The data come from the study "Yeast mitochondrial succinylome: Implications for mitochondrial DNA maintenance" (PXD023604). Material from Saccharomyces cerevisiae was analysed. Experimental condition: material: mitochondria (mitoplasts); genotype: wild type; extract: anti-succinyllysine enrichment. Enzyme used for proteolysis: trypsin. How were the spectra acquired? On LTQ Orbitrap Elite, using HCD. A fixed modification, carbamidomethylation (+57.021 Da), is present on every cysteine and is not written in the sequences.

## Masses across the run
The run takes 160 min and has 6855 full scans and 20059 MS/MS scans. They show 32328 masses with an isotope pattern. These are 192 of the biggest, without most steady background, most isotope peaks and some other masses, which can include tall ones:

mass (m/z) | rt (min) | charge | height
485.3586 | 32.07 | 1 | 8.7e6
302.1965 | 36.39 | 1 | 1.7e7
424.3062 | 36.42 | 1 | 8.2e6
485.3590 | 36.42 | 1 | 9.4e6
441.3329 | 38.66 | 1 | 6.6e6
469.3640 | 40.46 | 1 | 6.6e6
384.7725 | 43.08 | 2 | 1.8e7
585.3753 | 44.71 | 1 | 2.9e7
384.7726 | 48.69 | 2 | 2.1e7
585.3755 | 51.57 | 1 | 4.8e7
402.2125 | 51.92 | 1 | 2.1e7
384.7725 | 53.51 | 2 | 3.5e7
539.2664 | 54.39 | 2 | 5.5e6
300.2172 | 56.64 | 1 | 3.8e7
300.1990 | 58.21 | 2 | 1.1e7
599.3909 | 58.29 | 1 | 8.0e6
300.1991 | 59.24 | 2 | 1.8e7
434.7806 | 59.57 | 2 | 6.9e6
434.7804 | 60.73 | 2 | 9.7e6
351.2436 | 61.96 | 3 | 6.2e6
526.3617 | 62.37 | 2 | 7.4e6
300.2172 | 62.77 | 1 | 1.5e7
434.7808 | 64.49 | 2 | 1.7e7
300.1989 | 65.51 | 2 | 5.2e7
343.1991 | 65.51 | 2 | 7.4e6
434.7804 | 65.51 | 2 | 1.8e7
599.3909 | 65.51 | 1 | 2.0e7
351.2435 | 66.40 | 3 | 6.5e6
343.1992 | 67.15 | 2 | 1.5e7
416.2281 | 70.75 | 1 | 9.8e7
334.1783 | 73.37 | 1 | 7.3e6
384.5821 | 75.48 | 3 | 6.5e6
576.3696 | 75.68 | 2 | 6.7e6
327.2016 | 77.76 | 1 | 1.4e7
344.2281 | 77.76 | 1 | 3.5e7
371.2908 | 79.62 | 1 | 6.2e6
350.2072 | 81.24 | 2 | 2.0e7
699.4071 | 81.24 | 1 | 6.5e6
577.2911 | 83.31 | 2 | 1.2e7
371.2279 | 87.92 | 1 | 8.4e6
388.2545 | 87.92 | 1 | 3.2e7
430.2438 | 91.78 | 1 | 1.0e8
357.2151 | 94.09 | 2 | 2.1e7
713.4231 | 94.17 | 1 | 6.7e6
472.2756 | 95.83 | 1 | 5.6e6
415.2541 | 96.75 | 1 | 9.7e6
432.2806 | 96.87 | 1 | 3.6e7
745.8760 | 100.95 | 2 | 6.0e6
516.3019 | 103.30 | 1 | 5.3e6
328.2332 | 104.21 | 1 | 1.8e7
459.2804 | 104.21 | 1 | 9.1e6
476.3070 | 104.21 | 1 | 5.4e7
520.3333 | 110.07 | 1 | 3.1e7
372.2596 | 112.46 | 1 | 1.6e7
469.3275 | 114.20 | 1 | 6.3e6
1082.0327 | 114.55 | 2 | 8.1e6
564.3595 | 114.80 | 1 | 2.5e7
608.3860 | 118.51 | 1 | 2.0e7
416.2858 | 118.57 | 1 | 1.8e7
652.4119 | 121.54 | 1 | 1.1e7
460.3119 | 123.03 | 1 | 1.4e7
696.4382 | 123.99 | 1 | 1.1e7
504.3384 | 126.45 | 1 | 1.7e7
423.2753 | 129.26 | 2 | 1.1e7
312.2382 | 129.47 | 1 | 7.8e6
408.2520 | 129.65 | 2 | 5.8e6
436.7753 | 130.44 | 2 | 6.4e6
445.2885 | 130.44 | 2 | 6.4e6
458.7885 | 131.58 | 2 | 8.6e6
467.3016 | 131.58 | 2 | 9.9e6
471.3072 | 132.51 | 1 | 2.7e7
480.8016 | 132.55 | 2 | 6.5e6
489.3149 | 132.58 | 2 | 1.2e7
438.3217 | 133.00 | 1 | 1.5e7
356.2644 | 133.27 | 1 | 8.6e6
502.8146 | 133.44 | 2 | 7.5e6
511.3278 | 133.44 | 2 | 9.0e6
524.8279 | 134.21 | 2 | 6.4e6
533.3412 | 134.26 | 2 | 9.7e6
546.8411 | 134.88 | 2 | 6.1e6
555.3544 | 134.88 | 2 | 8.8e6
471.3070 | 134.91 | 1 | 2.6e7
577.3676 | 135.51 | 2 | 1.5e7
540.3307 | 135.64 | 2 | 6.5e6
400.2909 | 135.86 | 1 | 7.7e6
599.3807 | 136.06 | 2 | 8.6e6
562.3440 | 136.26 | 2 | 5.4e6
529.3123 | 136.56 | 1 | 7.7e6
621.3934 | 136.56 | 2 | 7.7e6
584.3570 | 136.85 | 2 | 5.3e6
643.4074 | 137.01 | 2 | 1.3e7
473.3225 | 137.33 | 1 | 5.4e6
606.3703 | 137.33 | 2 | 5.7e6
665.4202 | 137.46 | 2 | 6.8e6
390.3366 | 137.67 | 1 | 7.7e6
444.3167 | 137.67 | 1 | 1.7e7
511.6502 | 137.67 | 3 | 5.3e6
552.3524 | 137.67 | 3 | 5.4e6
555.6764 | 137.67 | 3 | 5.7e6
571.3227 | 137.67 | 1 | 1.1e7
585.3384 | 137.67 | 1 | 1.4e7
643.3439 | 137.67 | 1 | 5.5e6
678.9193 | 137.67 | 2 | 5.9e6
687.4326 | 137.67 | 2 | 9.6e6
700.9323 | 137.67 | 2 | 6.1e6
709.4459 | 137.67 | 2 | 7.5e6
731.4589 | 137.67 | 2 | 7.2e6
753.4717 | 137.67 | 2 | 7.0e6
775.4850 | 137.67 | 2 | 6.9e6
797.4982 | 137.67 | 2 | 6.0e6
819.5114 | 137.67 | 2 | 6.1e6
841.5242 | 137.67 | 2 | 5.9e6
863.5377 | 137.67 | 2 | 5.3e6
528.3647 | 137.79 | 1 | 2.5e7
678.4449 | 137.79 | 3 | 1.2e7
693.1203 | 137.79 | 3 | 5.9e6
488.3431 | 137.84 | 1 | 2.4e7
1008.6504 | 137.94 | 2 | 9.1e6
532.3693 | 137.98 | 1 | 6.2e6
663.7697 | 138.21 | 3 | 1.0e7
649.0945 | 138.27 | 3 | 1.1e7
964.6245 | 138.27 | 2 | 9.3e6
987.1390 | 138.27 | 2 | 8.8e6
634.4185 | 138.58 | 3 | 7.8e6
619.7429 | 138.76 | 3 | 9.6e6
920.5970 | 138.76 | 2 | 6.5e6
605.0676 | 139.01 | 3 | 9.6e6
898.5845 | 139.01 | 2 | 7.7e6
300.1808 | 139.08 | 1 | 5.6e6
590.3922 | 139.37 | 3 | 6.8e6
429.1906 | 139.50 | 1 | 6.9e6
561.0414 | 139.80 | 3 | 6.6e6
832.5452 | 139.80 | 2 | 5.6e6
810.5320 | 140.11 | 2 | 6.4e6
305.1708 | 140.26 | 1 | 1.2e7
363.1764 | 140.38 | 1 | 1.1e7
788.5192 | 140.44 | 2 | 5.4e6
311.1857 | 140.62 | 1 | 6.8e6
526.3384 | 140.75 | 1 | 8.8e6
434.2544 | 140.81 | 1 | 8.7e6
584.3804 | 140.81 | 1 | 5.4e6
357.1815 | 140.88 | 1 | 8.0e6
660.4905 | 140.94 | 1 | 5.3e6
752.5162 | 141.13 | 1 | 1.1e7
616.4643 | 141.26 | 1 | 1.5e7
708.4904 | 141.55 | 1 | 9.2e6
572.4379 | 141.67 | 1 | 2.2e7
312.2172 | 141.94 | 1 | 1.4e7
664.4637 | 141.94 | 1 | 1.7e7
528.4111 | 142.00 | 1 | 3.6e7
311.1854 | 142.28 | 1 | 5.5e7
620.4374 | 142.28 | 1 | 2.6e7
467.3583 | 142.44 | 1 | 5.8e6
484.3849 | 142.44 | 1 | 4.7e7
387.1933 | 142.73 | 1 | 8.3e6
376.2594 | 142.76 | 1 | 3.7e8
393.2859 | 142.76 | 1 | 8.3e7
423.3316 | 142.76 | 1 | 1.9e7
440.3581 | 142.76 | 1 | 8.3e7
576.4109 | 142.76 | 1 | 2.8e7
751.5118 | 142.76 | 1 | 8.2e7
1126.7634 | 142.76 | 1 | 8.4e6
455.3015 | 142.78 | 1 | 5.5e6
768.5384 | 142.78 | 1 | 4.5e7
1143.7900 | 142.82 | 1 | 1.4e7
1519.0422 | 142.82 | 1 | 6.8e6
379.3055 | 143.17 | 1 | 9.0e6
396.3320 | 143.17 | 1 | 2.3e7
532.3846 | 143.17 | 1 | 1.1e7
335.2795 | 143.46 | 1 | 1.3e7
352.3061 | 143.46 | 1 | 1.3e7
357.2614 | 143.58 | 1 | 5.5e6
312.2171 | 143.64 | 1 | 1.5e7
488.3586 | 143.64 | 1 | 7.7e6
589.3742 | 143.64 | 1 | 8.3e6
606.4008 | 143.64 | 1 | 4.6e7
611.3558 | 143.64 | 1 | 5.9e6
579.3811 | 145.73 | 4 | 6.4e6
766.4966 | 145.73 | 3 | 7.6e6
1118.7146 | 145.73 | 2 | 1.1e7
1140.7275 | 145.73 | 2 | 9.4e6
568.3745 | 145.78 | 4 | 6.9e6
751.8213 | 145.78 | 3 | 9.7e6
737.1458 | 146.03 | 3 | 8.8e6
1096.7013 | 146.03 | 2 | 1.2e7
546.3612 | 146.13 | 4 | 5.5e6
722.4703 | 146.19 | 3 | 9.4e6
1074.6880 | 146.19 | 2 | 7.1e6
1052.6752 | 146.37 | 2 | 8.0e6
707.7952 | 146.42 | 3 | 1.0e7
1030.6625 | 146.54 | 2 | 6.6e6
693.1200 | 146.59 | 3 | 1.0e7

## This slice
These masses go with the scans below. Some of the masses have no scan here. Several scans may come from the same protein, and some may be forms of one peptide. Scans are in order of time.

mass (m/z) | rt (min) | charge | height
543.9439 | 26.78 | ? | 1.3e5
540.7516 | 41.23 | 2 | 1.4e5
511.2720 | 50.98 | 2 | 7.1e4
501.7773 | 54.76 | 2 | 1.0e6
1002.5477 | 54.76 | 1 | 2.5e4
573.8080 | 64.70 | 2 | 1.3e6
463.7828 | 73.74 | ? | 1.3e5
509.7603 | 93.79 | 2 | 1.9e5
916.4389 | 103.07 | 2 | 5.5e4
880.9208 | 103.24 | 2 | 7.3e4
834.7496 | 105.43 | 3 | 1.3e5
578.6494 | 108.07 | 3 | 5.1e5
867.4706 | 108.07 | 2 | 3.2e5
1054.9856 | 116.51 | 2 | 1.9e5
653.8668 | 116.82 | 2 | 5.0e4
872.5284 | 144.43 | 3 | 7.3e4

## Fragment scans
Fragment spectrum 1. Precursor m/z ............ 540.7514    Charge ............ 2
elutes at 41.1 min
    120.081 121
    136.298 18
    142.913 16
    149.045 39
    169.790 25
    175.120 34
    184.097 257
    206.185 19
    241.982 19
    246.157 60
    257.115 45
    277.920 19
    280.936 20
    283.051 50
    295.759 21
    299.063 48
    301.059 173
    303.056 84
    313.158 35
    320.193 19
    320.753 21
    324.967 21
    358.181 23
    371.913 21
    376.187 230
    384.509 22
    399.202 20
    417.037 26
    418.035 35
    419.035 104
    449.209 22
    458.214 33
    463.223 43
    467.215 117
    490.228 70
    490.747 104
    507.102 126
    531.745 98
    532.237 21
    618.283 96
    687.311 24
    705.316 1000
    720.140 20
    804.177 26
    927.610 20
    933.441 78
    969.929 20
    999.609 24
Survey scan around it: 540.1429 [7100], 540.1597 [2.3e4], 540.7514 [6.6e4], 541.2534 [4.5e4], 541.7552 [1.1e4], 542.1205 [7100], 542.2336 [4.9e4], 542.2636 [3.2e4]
Peptide: FK[+100.0160]SQDEAR, 0.99
Protein: Import motor subunit, mitochondrial (SSC1, P0CS90)
Ion assignments: y(1) 175.120, y(2) 246.157, y(4) 490.228, y(5) 618.283, y(6) 705.316, y(7) 933.441, y(7)(2+) 467.215, b(2) 376.187, b(3) 463.223, y(6)-H2O 687.311, y(7)-H2O(2+) 458.214, b(2)-H2O 358.181, precursor-H2O(2+) 531.745, precursor-NH3(2+) 532.237, F immonium 120.081

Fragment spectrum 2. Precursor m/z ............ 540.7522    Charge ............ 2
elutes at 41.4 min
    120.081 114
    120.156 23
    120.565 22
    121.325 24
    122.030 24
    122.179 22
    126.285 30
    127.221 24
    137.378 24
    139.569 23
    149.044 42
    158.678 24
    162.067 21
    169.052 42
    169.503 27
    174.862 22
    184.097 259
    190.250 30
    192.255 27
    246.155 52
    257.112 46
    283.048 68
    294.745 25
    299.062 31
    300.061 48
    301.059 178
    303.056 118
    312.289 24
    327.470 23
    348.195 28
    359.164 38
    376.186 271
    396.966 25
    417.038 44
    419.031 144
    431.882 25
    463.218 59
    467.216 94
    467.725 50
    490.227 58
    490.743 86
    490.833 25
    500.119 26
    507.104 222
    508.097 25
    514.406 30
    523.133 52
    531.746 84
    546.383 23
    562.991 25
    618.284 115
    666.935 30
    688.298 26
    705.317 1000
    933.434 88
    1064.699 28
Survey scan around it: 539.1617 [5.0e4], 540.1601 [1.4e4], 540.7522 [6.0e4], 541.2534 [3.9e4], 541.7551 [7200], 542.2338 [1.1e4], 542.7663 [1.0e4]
Same precursor as scan 1 and at about the same time. Shared peaks include that scan's b(2), b(3), y(2), y(4), y(5), y(6), y(7) and y(7)(2+).
Peptide: FK[+100.0160]SQDEAR, 0.99
Protein: Import motor subunit, mitochondrial (SSC1, P0CS90)
Ion assignments: y(2) 246.155, y(4) 490.227, y(5) 618.284, y(6) 705.317, y(7) 933.434, y(7)(2+) 467.216, b(2) 376.186, b(3) 463.218, b(2)-NH3 359.164, b(5)-H2O 688.298, a(2) 348.195, precursor-H2O(2+) 531.746, F immonium 120.081

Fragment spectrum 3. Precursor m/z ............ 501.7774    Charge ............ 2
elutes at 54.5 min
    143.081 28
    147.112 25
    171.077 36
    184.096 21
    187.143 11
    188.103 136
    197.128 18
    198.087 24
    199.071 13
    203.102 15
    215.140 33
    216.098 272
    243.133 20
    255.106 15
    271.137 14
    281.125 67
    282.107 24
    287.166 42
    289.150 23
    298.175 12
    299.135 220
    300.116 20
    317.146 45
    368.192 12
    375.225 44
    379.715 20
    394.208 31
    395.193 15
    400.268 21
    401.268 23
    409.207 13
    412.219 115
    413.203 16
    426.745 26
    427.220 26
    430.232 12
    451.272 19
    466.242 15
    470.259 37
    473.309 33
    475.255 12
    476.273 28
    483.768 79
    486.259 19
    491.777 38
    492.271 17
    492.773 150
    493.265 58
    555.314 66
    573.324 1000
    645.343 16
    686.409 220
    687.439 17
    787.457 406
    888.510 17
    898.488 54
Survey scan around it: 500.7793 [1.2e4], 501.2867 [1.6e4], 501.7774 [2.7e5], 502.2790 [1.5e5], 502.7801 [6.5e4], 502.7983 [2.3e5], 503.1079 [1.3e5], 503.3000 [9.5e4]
Peptide: NTTIPTK[+100.0160]K, 0.98
Protein: Import motor subunit, mitochondrial (SSC1, P0CS90)
Ion assignments: y(1) 147.112, y(2) 375.225, y(3) 476.273, y(4) 573.324, y(4)(2+) 287.166, y(5) 686.409, y(6) 787.457, y(7) 888.510, b(2) 216.098, b(3) 317.146, b(4) 430.232, y(4)-H2O 555.314, b(2)-H2O 198.087, b(2)-NH3 199.071, b(3)-H2O 299.135, b(3)-NH3 300.116, b(4)-H2O 412.219, b(4)-NH3 413.203, a(2) 188.103, a(3) 289.150, precursor-H2O(2+) 492.773, precursor-NH3(2+) 493.265, internal TI-CO 187.143, internal TI-H2O 197.128, internal TT 203.102, internal TI 215.140, internal PTK[+100.0160]-H2O 409.207, internal PTK[+100.0160] 427.220

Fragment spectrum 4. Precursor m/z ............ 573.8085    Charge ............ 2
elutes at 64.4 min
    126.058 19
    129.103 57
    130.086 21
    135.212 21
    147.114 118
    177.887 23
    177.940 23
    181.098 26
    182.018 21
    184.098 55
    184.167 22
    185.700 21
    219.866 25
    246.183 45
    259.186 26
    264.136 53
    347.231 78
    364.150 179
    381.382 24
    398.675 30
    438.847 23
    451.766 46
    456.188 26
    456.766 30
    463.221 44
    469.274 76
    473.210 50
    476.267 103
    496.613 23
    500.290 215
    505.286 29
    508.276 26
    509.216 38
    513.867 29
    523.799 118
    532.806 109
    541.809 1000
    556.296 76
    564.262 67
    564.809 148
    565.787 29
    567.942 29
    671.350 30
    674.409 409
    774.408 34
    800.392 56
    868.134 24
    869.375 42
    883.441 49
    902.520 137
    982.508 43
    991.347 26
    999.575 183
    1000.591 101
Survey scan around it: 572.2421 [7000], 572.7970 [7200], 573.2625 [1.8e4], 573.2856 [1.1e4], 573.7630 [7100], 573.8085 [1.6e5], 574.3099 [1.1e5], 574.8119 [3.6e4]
Peptide: M[+15.9949]PK[+100.0160]VVETVK, 0.99
Protein: Import motor subunit, mitochondrial (SSC1, P0CS90)
Ion assignments: y(1) 147.114, y(2) 246.183, y(3) 347.231, y(4) 476.267, y(6) 674.409, y(7) 902.520, y(7)(2+) 451.766, y(8) 999.575, y(8)(2+) 500.290, b(3) 473.210, b(5) 671.350, b(6) 800.392, y(1)-H2O 129.103, y(1)-NH3 130.086, b(2)-CH4SO 181.098, b(3)-NH3 456.188, b(4)-CH4SO 508.276, b(7)-H2O 883.441, b(8)-H2O 982.508, precursor-CH4SO(2+) 541.809, precursor-H2O(2+) 564.809

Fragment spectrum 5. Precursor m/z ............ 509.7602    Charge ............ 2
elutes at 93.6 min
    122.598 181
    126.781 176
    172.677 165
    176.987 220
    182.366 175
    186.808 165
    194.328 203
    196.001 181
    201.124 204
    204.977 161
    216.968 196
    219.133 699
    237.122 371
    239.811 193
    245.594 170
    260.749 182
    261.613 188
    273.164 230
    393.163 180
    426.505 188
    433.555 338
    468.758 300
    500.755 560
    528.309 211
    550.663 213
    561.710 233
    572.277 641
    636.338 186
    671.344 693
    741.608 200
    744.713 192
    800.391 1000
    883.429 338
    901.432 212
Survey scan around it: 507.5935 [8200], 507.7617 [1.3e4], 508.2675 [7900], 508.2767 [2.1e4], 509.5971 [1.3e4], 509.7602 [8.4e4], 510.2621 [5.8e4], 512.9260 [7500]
Relative to scan 4, this peptide measures about 128.10 Da lighter. Recurring here: that scan's b(5) and b(6). Moved by the same mass: that scan's y(3) to 219.133 (y(2) here).
Peptide: M[+15.9949]PK[+100.0160]VVETV, 0.90
Protein: Import motor subunit, mitochondrial (SSC1, P0CS90)
Ion assignments: y(2) 219.133, b(4) 572.277, b(5) 671.344, b(6) 800.391, b(7) 901.432, y(2)-H2O 201.124, y(5)-H2O 528.309, b(7)-H2O 883.429, precursor-H2O(2+) 500.755

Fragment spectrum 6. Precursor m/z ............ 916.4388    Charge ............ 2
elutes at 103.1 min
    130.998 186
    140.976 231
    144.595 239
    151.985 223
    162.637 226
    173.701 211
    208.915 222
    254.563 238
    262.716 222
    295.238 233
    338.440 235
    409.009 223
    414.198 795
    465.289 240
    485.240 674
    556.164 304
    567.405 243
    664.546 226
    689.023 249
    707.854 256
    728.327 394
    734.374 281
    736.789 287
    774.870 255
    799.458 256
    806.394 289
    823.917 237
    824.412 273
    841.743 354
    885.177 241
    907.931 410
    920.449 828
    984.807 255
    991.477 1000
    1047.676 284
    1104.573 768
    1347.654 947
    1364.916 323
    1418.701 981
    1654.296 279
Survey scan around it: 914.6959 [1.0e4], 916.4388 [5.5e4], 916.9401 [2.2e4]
Peptide: ANK[+100.0160]ADQLANDTENSIK, 0.20; ANK[+100.0160]ADQLANDTENSLK, 0.20; anything else, 0.60
Mass alone cannot separate the I and L versions.
Protein: Import motor subunit, mitochondrial (SSC1, P0CS90) (or a close relative), if the peptide is right
Ion assignments for the first candidate: y(7) 806.394, y(8) 920.449, y(9) 991.477, y(10) 1104.573, y(12) 1347.654, y(13) 1418.701, y(14)(2+) 823.917, b(3) 414.198, b(4) 485.240, b(6) 728.327, precursor-NH3(2+) 907.931, y(14)(2+) 13C 824.412

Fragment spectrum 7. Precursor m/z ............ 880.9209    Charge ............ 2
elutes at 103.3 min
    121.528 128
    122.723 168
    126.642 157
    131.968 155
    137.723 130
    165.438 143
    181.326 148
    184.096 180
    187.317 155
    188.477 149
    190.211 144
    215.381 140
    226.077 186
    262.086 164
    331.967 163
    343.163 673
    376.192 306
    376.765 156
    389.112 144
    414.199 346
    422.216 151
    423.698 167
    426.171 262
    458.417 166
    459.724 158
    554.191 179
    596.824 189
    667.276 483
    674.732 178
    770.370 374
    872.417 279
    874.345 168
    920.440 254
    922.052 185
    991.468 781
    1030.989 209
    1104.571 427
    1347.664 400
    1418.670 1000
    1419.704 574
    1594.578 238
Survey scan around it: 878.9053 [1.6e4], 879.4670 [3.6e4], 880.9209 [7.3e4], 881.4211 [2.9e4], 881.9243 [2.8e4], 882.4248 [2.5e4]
Peptide: NK[+100.0160]ADQLANDTENSIK, 0.20; NK[+100.0160]ADQLANDTENSLK, 0.20; anything else, 0.60
Mass alone cannot separate the I and L versions.
Protein: Import motor subunit, mitochondrial (SSC1, P0CS90) (or a close relative), if the peptide is right
Ion assignments for the first candidate: y(8) 920.440, y(9) 991.468, y(10) 1104.571, y(12) 1347.664, y(13) 1418.670, b(2) 343.163, b(3) 414.199, b(6) 770.370, precursor-NH3(2+) 872.417

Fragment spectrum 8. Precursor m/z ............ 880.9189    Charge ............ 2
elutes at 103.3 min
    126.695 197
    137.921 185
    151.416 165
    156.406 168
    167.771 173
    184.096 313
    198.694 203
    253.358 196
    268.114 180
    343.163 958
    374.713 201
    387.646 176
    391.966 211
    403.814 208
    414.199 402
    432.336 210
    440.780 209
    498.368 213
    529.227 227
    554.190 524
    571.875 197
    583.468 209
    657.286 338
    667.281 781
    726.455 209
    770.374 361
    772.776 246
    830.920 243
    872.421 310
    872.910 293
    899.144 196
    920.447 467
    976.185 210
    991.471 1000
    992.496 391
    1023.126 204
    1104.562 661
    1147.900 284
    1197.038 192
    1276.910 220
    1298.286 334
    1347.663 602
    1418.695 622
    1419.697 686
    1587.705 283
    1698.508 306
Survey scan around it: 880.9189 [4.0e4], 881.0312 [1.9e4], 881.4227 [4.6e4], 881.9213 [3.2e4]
Peptide: NK[+100.0160]ADQLANDTENSIK, 0.20; NK[+100.0160]ADQLANDTENSLK, 0.20; anything else, 0.60
Mass alone cannot separate the I and L versions.
Protein: Import motor subunit, mitochondrial (SSC1, P0CS90) (or a close relative), if the peptide is right
Ion assignments for the first candidate: y(8) 920.447, y(9) 991.471, y(10) 1104.562, y(12) 1347.663, y(13) 1418.695, b(2) 343.163, b(3) 414.199, b(4) 529.227, b(5) 657.286, b(6) 770.374, precursor-NH3(2+) 872.421, y(13) 13C 1419.697

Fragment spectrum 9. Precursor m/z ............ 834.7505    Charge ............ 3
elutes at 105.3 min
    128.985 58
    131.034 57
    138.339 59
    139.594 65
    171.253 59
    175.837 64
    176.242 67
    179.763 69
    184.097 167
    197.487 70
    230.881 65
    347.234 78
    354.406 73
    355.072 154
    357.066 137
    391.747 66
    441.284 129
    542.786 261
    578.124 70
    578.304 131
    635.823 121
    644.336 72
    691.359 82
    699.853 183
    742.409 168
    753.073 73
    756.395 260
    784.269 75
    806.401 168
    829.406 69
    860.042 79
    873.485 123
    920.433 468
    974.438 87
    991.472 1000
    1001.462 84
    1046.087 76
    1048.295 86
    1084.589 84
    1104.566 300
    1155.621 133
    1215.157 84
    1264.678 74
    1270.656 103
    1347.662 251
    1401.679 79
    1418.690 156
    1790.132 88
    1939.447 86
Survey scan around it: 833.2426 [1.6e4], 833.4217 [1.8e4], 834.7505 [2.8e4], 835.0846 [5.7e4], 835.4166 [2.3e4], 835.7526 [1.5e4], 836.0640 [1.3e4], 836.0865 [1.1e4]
Peptide: KQAIETANK[+100.0160]ADQLANDTENSLK, 0.99
Protein: Import motor subunit, mitochondrial (SSC1, P0CS90)
Ion assignments: y(3) 347.234, y(6) 691.359, y(7) 806.401, y(8) 920.433, y(9) 991.472, y(10) 1104.566, y(12) 1347.662, y(13) 1418.690, b(4) 441.284, b(7) 742.409, b(9) 1084.589, b(9)(2+) 542.786, b(10) 1155.621, b(10)(2+) 578.304, b(11) 1270.656, b(11)(2+) 635.823, b(12)(2+) 699.853, b(13)(2+) 756.395, y(9)-NH3 974.438, y(13)-NH3 1401.679

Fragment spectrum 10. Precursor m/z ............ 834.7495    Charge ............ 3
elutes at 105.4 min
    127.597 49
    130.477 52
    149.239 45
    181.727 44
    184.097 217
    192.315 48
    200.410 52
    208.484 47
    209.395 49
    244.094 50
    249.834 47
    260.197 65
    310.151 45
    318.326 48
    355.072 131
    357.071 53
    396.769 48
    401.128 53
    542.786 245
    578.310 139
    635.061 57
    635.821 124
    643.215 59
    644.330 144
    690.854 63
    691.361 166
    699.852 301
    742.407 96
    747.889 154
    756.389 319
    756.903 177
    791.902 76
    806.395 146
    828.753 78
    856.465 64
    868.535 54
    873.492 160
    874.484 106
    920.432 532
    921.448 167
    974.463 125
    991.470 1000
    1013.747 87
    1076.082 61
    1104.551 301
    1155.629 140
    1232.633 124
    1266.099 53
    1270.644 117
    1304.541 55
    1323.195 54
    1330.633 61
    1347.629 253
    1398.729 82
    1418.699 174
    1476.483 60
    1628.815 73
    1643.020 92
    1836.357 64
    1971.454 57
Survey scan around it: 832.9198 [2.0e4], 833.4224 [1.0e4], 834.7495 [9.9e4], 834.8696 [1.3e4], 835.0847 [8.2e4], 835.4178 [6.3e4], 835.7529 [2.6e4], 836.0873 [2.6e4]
The same precursor as scan 9 and at about the same time. Recurring here: scan 9's b(12)(2+), b(13)(2+), y(6), y(7), y(8), y(9), y(10) and y(13).
Peptide: KQAIETANK[+100.0160]ADQLANDTENSLK, 0.99
Protein: Import motor subunit, mitochondrial (SSC1, P0CS90)
Ion assignments: y(2) 260.197, y(6) 691.361, y(7) 806.395, y(8) 920.432, y(9) 991.470, y(10) 1104.551, y(11) 1232.633, y(12) 1347.629, y(13) 1418.699, b(7) 742.407, b(8) 856.465, b(9)(2+) 542.786, b(10)(2+) 578.310, b(11) 1270.644, b(11)(2+) 635.821, b(12)(2+) 699.852, b(13)(2+) 756.389, b(14)(2+) 791.902, y(12)-NH3 1330.633, b(12)-H2O(2+) 690.854, b(13)-NH3(2+) 747.889, precursor-H2O(3+) 828.753, internal DQ 244.094

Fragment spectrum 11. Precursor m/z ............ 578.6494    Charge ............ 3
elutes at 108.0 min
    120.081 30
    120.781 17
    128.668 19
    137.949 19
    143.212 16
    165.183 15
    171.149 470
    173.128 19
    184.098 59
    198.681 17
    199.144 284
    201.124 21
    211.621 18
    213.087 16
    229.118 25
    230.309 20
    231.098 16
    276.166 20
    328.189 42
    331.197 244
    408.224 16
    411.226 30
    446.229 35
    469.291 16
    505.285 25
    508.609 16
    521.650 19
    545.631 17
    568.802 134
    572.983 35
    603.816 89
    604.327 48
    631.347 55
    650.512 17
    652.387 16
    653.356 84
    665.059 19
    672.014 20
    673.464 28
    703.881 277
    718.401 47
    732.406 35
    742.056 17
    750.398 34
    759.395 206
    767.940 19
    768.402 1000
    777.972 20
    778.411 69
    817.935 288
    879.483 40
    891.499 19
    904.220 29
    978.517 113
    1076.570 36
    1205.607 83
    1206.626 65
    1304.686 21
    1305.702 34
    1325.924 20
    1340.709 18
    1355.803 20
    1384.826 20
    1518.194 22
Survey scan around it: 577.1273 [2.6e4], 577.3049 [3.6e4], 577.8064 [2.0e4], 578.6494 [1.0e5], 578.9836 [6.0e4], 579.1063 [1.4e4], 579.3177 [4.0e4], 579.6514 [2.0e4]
Peptide: VVETVK[+100.0160]SLFGKDPSK, 0.99
Protein: Import motor subunit, mitochondrial (SSC1, P0CS90)
Ion assignments: y(3) 331.197, y(4) 446.229, y(6) 631.347, y(7) 778.411, y(8) 891.499, y(9) 978.517, y(10) 1206.626, y(10)(2+) 603.816, y(11) 1305.702, y(11)(2+) 653.356, y(12)(2+) 703.881, y(13)(2+) 768.402, y(14)(2+) 817.935, y(14)(3+) 545.631, b(2) 199.144, b(3) 328.189, y(13)-H2O(2+) 759.395, b(4)-H2O 411.226, a(2) 171.149, precursor-NH3(3+) 572.983, internal TV-CO 173.128, internal TV 201.124, internal DP 213.087, internal VE 229.118, internal ET 231.098, F immonium 120.081

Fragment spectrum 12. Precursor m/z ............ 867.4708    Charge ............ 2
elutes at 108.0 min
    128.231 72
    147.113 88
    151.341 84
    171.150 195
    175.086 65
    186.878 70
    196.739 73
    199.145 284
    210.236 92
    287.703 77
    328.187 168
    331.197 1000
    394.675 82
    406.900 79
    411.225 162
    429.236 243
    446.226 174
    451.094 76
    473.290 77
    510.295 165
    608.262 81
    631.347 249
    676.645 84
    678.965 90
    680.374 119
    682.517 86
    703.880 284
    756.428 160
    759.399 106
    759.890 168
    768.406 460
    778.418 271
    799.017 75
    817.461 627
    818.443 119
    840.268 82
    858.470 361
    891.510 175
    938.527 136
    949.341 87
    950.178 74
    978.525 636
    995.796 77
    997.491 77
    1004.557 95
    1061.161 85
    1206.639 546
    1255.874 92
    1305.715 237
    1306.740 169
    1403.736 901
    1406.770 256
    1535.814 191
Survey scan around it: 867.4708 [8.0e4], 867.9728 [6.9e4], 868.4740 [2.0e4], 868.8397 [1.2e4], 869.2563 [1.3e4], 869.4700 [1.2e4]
The same neutral mass as scan 11, at another charge and at about the same time. The peaks in common include scan 11's y(6), y(7), y(8), y(9), y(10), y(11), y(12)(2+) and y(13)(2+).
Peptide: VVETVK[+100.0160]SLFGKDPSK, 0.99
Protein: Import motor subunit, mitochondrial (SSC1, P0CS90)
Ion assignments: y(1) 147.113, y(3) 331.197, y(4) 446.226, y(6) 631.347, y(7) 778.418, y(8) 891.510, y(9) 978.525, y(10) 1206.639, y(11) 1305.715, y(12) 1406.770, y(12)(2+) 703.880, y(13) 1535.814, y(13)(2+) 768.406, b(2) 199.145, b(3) 328.187, b(4) 429.236, b(6) 756.428, b(12) 1403.736, y(13)-H2O(2+) 759.399, y(13)-NH3(2+) 759.890, b(4)-H2O 411.225, b(5)-H2O 510.295, b(8)-H2O 938.527, a(2) 171.150, precursor-H2O(2+) 858.470

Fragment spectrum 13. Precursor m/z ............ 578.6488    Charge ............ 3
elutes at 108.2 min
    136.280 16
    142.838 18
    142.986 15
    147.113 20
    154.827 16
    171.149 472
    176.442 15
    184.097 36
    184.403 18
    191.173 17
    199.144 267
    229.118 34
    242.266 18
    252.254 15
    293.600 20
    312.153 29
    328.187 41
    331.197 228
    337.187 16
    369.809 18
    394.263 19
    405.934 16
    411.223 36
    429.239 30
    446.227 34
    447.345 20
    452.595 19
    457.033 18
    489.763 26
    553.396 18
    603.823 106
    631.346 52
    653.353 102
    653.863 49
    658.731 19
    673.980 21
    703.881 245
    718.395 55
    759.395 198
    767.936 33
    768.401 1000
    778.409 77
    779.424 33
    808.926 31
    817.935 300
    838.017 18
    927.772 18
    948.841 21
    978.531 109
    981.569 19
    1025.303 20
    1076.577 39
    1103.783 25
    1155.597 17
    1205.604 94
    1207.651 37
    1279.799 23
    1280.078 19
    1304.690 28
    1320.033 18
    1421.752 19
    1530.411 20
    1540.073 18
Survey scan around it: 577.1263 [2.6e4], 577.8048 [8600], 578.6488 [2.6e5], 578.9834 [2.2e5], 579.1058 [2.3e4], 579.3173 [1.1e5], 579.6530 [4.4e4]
The same precursor as scan 11 and at about the same time. The peaks in common include that scan's y(6), y(7), y(9), y(10)(2+), y(11)(2+), y(12)(2+), y(13)(2+) and y(14)(2+).
Peptide: VVETVK[+100.0160]SLFGKDPSK, 0.99
Protein: Import motor subunit, mitochondrial (SSC1, P0CS90)
Ion assignments: y(1) 147.113, y(3) 331.197, y(4) 446.227, y(6) 631.346, y(7) 778.409, y(9) 978.531, y(9)(2+) 489.763, y(10)(2+) 603.823, y(11)(2+) 653.353, y(12)(2+) 703.881, y(13)(2+) 768.401, y(14)(2+) 817.935, b(2) 199.144, b(3) 328.187, b(4) 429.239, y(13)-H2O(2+) 759.395, y(14)-H2O(2+) 808.926, b(4)-H2O 411.223, a(2) 171.149, internal VE 229.118

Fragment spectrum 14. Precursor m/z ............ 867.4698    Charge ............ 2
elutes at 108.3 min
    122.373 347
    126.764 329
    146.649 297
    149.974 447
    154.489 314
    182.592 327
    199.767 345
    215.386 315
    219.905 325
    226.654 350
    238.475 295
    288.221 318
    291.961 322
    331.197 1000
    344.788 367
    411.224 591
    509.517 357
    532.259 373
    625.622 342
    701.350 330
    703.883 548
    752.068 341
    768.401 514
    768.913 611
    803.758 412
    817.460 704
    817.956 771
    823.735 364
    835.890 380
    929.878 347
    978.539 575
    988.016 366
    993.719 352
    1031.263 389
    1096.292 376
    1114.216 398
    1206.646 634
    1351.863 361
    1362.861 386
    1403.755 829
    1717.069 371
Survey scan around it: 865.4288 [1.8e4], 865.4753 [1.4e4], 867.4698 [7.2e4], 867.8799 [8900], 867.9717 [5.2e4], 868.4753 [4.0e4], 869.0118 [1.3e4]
The same neutral mass as scan 13, at another charge and at about the same time. Recurring here: that scan's y(3), y(9), y(12)(2+) and y(13)(2+).
Peptide: VVETVK[+100.0160]SLFGKDPSK, 0.75; VVETVKSLFGK[+100.0160]DPSK, 0.15
Positional isomers that this scan does not fully resolve.
Protein: Import motor subunit, mitochondrial (SSC1, P0CS90)
Ion assignments for the first candidate: y(3) 331.197, y(9) 978.539, y(10) 1206.646, y(12)(2+) 703.883, y(13)(2+) 768.401, y(14)(2+) 817.956, b(12) 1403.755, b(4)-H2O 411.224

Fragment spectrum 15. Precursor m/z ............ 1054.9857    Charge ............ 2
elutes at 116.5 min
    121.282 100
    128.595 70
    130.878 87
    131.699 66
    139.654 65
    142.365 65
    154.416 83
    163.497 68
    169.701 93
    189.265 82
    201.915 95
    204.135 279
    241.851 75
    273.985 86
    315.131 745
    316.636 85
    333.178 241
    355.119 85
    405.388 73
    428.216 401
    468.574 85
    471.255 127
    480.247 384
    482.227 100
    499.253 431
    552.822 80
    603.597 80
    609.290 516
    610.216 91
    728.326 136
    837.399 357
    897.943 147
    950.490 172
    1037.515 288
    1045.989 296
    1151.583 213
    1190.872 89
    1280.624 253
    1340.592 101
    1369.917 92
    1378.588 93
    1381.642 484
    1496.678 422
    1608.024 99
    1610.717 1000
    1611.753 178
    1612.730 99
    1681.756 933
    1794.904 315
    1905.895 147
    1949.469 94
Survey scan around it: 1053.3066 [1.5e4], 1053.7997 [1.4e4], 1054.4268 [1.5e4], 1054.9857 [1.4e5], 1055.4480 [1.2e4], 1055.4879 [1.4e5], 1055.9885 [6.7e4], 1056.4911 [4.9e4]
Peptide: ADQLANDTENSLK[+100.0160]EFEGK, 0.70; ADQLANDTENSIK[+100.0160]EFEGK, 0.25
Mass alone cannot separate the I and L versions.
Protein: Import motor subunit, mitochondrial (SSC1, P0CS90) (or a close relative)
Ion assignments for the first candidate: y(2) 204.135, y(3) 333.178, y(4) 480.247, y(5) 609.290, y(6) 837.399, y(7) 950.490, y(8) 1037.515, y(11) 1381.642, y(12) 1496.678, y(13) 1610.717, y(14) 1681.756, b(3) 315.131, b(4) 428.216, b(5) 499.253, b(7) 728.326, y(16)-NH3 1905.895, b(5)-NH3 482.227, a(5) 471.255, precursor-H2O(2+) 1045.989

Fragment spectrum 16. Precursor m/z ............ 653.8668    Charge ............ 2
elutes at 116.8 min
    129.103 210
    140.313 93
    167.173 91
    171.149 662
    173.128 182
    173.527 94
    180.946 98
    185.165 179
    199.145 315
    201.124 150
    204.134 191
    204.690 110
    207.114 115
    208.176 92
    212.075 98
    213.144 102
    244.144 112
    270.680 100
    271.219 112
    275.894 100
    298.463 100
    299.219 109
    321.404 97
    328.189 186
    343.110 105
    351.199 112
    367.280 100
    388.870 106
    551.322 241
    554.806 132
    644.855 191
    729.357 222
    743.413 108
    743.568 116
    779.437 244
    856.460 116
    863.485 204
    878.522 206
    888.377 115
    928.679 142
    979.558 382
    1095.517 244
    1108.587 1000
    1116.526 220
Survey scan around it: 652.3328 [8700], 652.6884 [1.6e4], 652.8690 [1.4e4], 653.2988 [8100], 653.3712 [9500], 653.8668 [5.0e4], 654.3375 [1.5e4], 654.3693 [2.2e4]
Relative to scan 13, this peptide measures about 427.21 Da lighter. Shared peaks include that scan's b(2) and b(3). Moved by the same mass, divided by the ion's charge: that scan's y(6) to 204.134 (y(2) here), y(7) to 351.199 (y(3) here), y(9) to 551.322 (y(5) here), y(13)(2+) to 554.806 (y(9)(2+) here).
Peptide: VVETVK[+100.0160]SLFGK, 0.99
Protein: Import motor subunit, mitochondrial (SSC1, P0CS90)
Ion assignments: y(2) 204.134, y(3) 351.199, y(5) 551.322, y(6) 779.437, y(8) 979.558, y(9) 1108.587, y(9)(2+) 554.806, b(2) 199.145, b(3) 328.189, y(1)-H2O 129.103, a(2) 171.149, precursor-H2O(2+) 644.855, internal TV-CO 173.128, internal TV 201.124

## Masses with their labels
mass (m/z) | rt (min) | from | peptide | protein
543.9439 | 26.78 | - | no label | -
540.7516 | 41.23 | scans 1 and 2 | FK[+100.0160]SQDEAR | SSC1
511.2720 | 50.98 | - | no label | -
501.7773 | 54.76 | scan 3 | NTTIPTK[+100.0160]K | SSC1
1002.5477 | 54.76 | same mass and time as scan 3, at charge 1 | NTTIPTK[+100.0160]K | SSC1
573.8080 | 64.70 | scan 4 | M[+15.9949]PK[+100.0160]VVETVK | SSC1
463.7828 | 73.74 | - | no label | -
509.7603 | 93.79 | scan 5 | M[+15.9949]PK[+100.0160]VVETV | SSC1
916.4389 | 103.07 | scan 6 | ANK[+100.0160]ADQLANDTENSIK (only a guess) | SSC1 (or a close relative), if the peptide is right
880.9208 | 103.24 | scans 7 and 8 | NK[+100.0160]ADQLANDTENSIK (only a guess) | SSC1 (or a close relative), if the peptide is right
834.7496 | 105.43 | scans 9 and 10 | KQAIETANK[+100.0160]ADQLANDTENSLK | SSC1
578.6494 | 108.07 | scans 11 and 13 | VVETVK[+100.0160]SLFGKDPSK | SSC1
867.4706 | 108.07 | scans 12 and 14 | VVETVK[+100.0160]SLFGKDPSK | SSC1
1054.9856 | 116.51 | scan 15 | ADQLANDTENSLK[+100.0160]EFEGK (I or L uncertain) | SSC1 (or a close relative)
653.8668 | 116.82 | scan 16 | VVETVK[+100.0160]SLFGK | SSC1
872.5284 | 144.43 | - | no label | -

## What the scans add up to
- Scans 1, 2, 3, 4, 5, 9, 10, 11, 12, 13, 14, 15 and 16: 8 peptides of Import motor subunit, mitochondrial (SSC1, P0CS90). These scans cover residues 369-386, 438-445 and 545-579 of its 654 residues. 1 of the peptides could also come from a close relative. Scans 6, 7 and 8 may belong here too.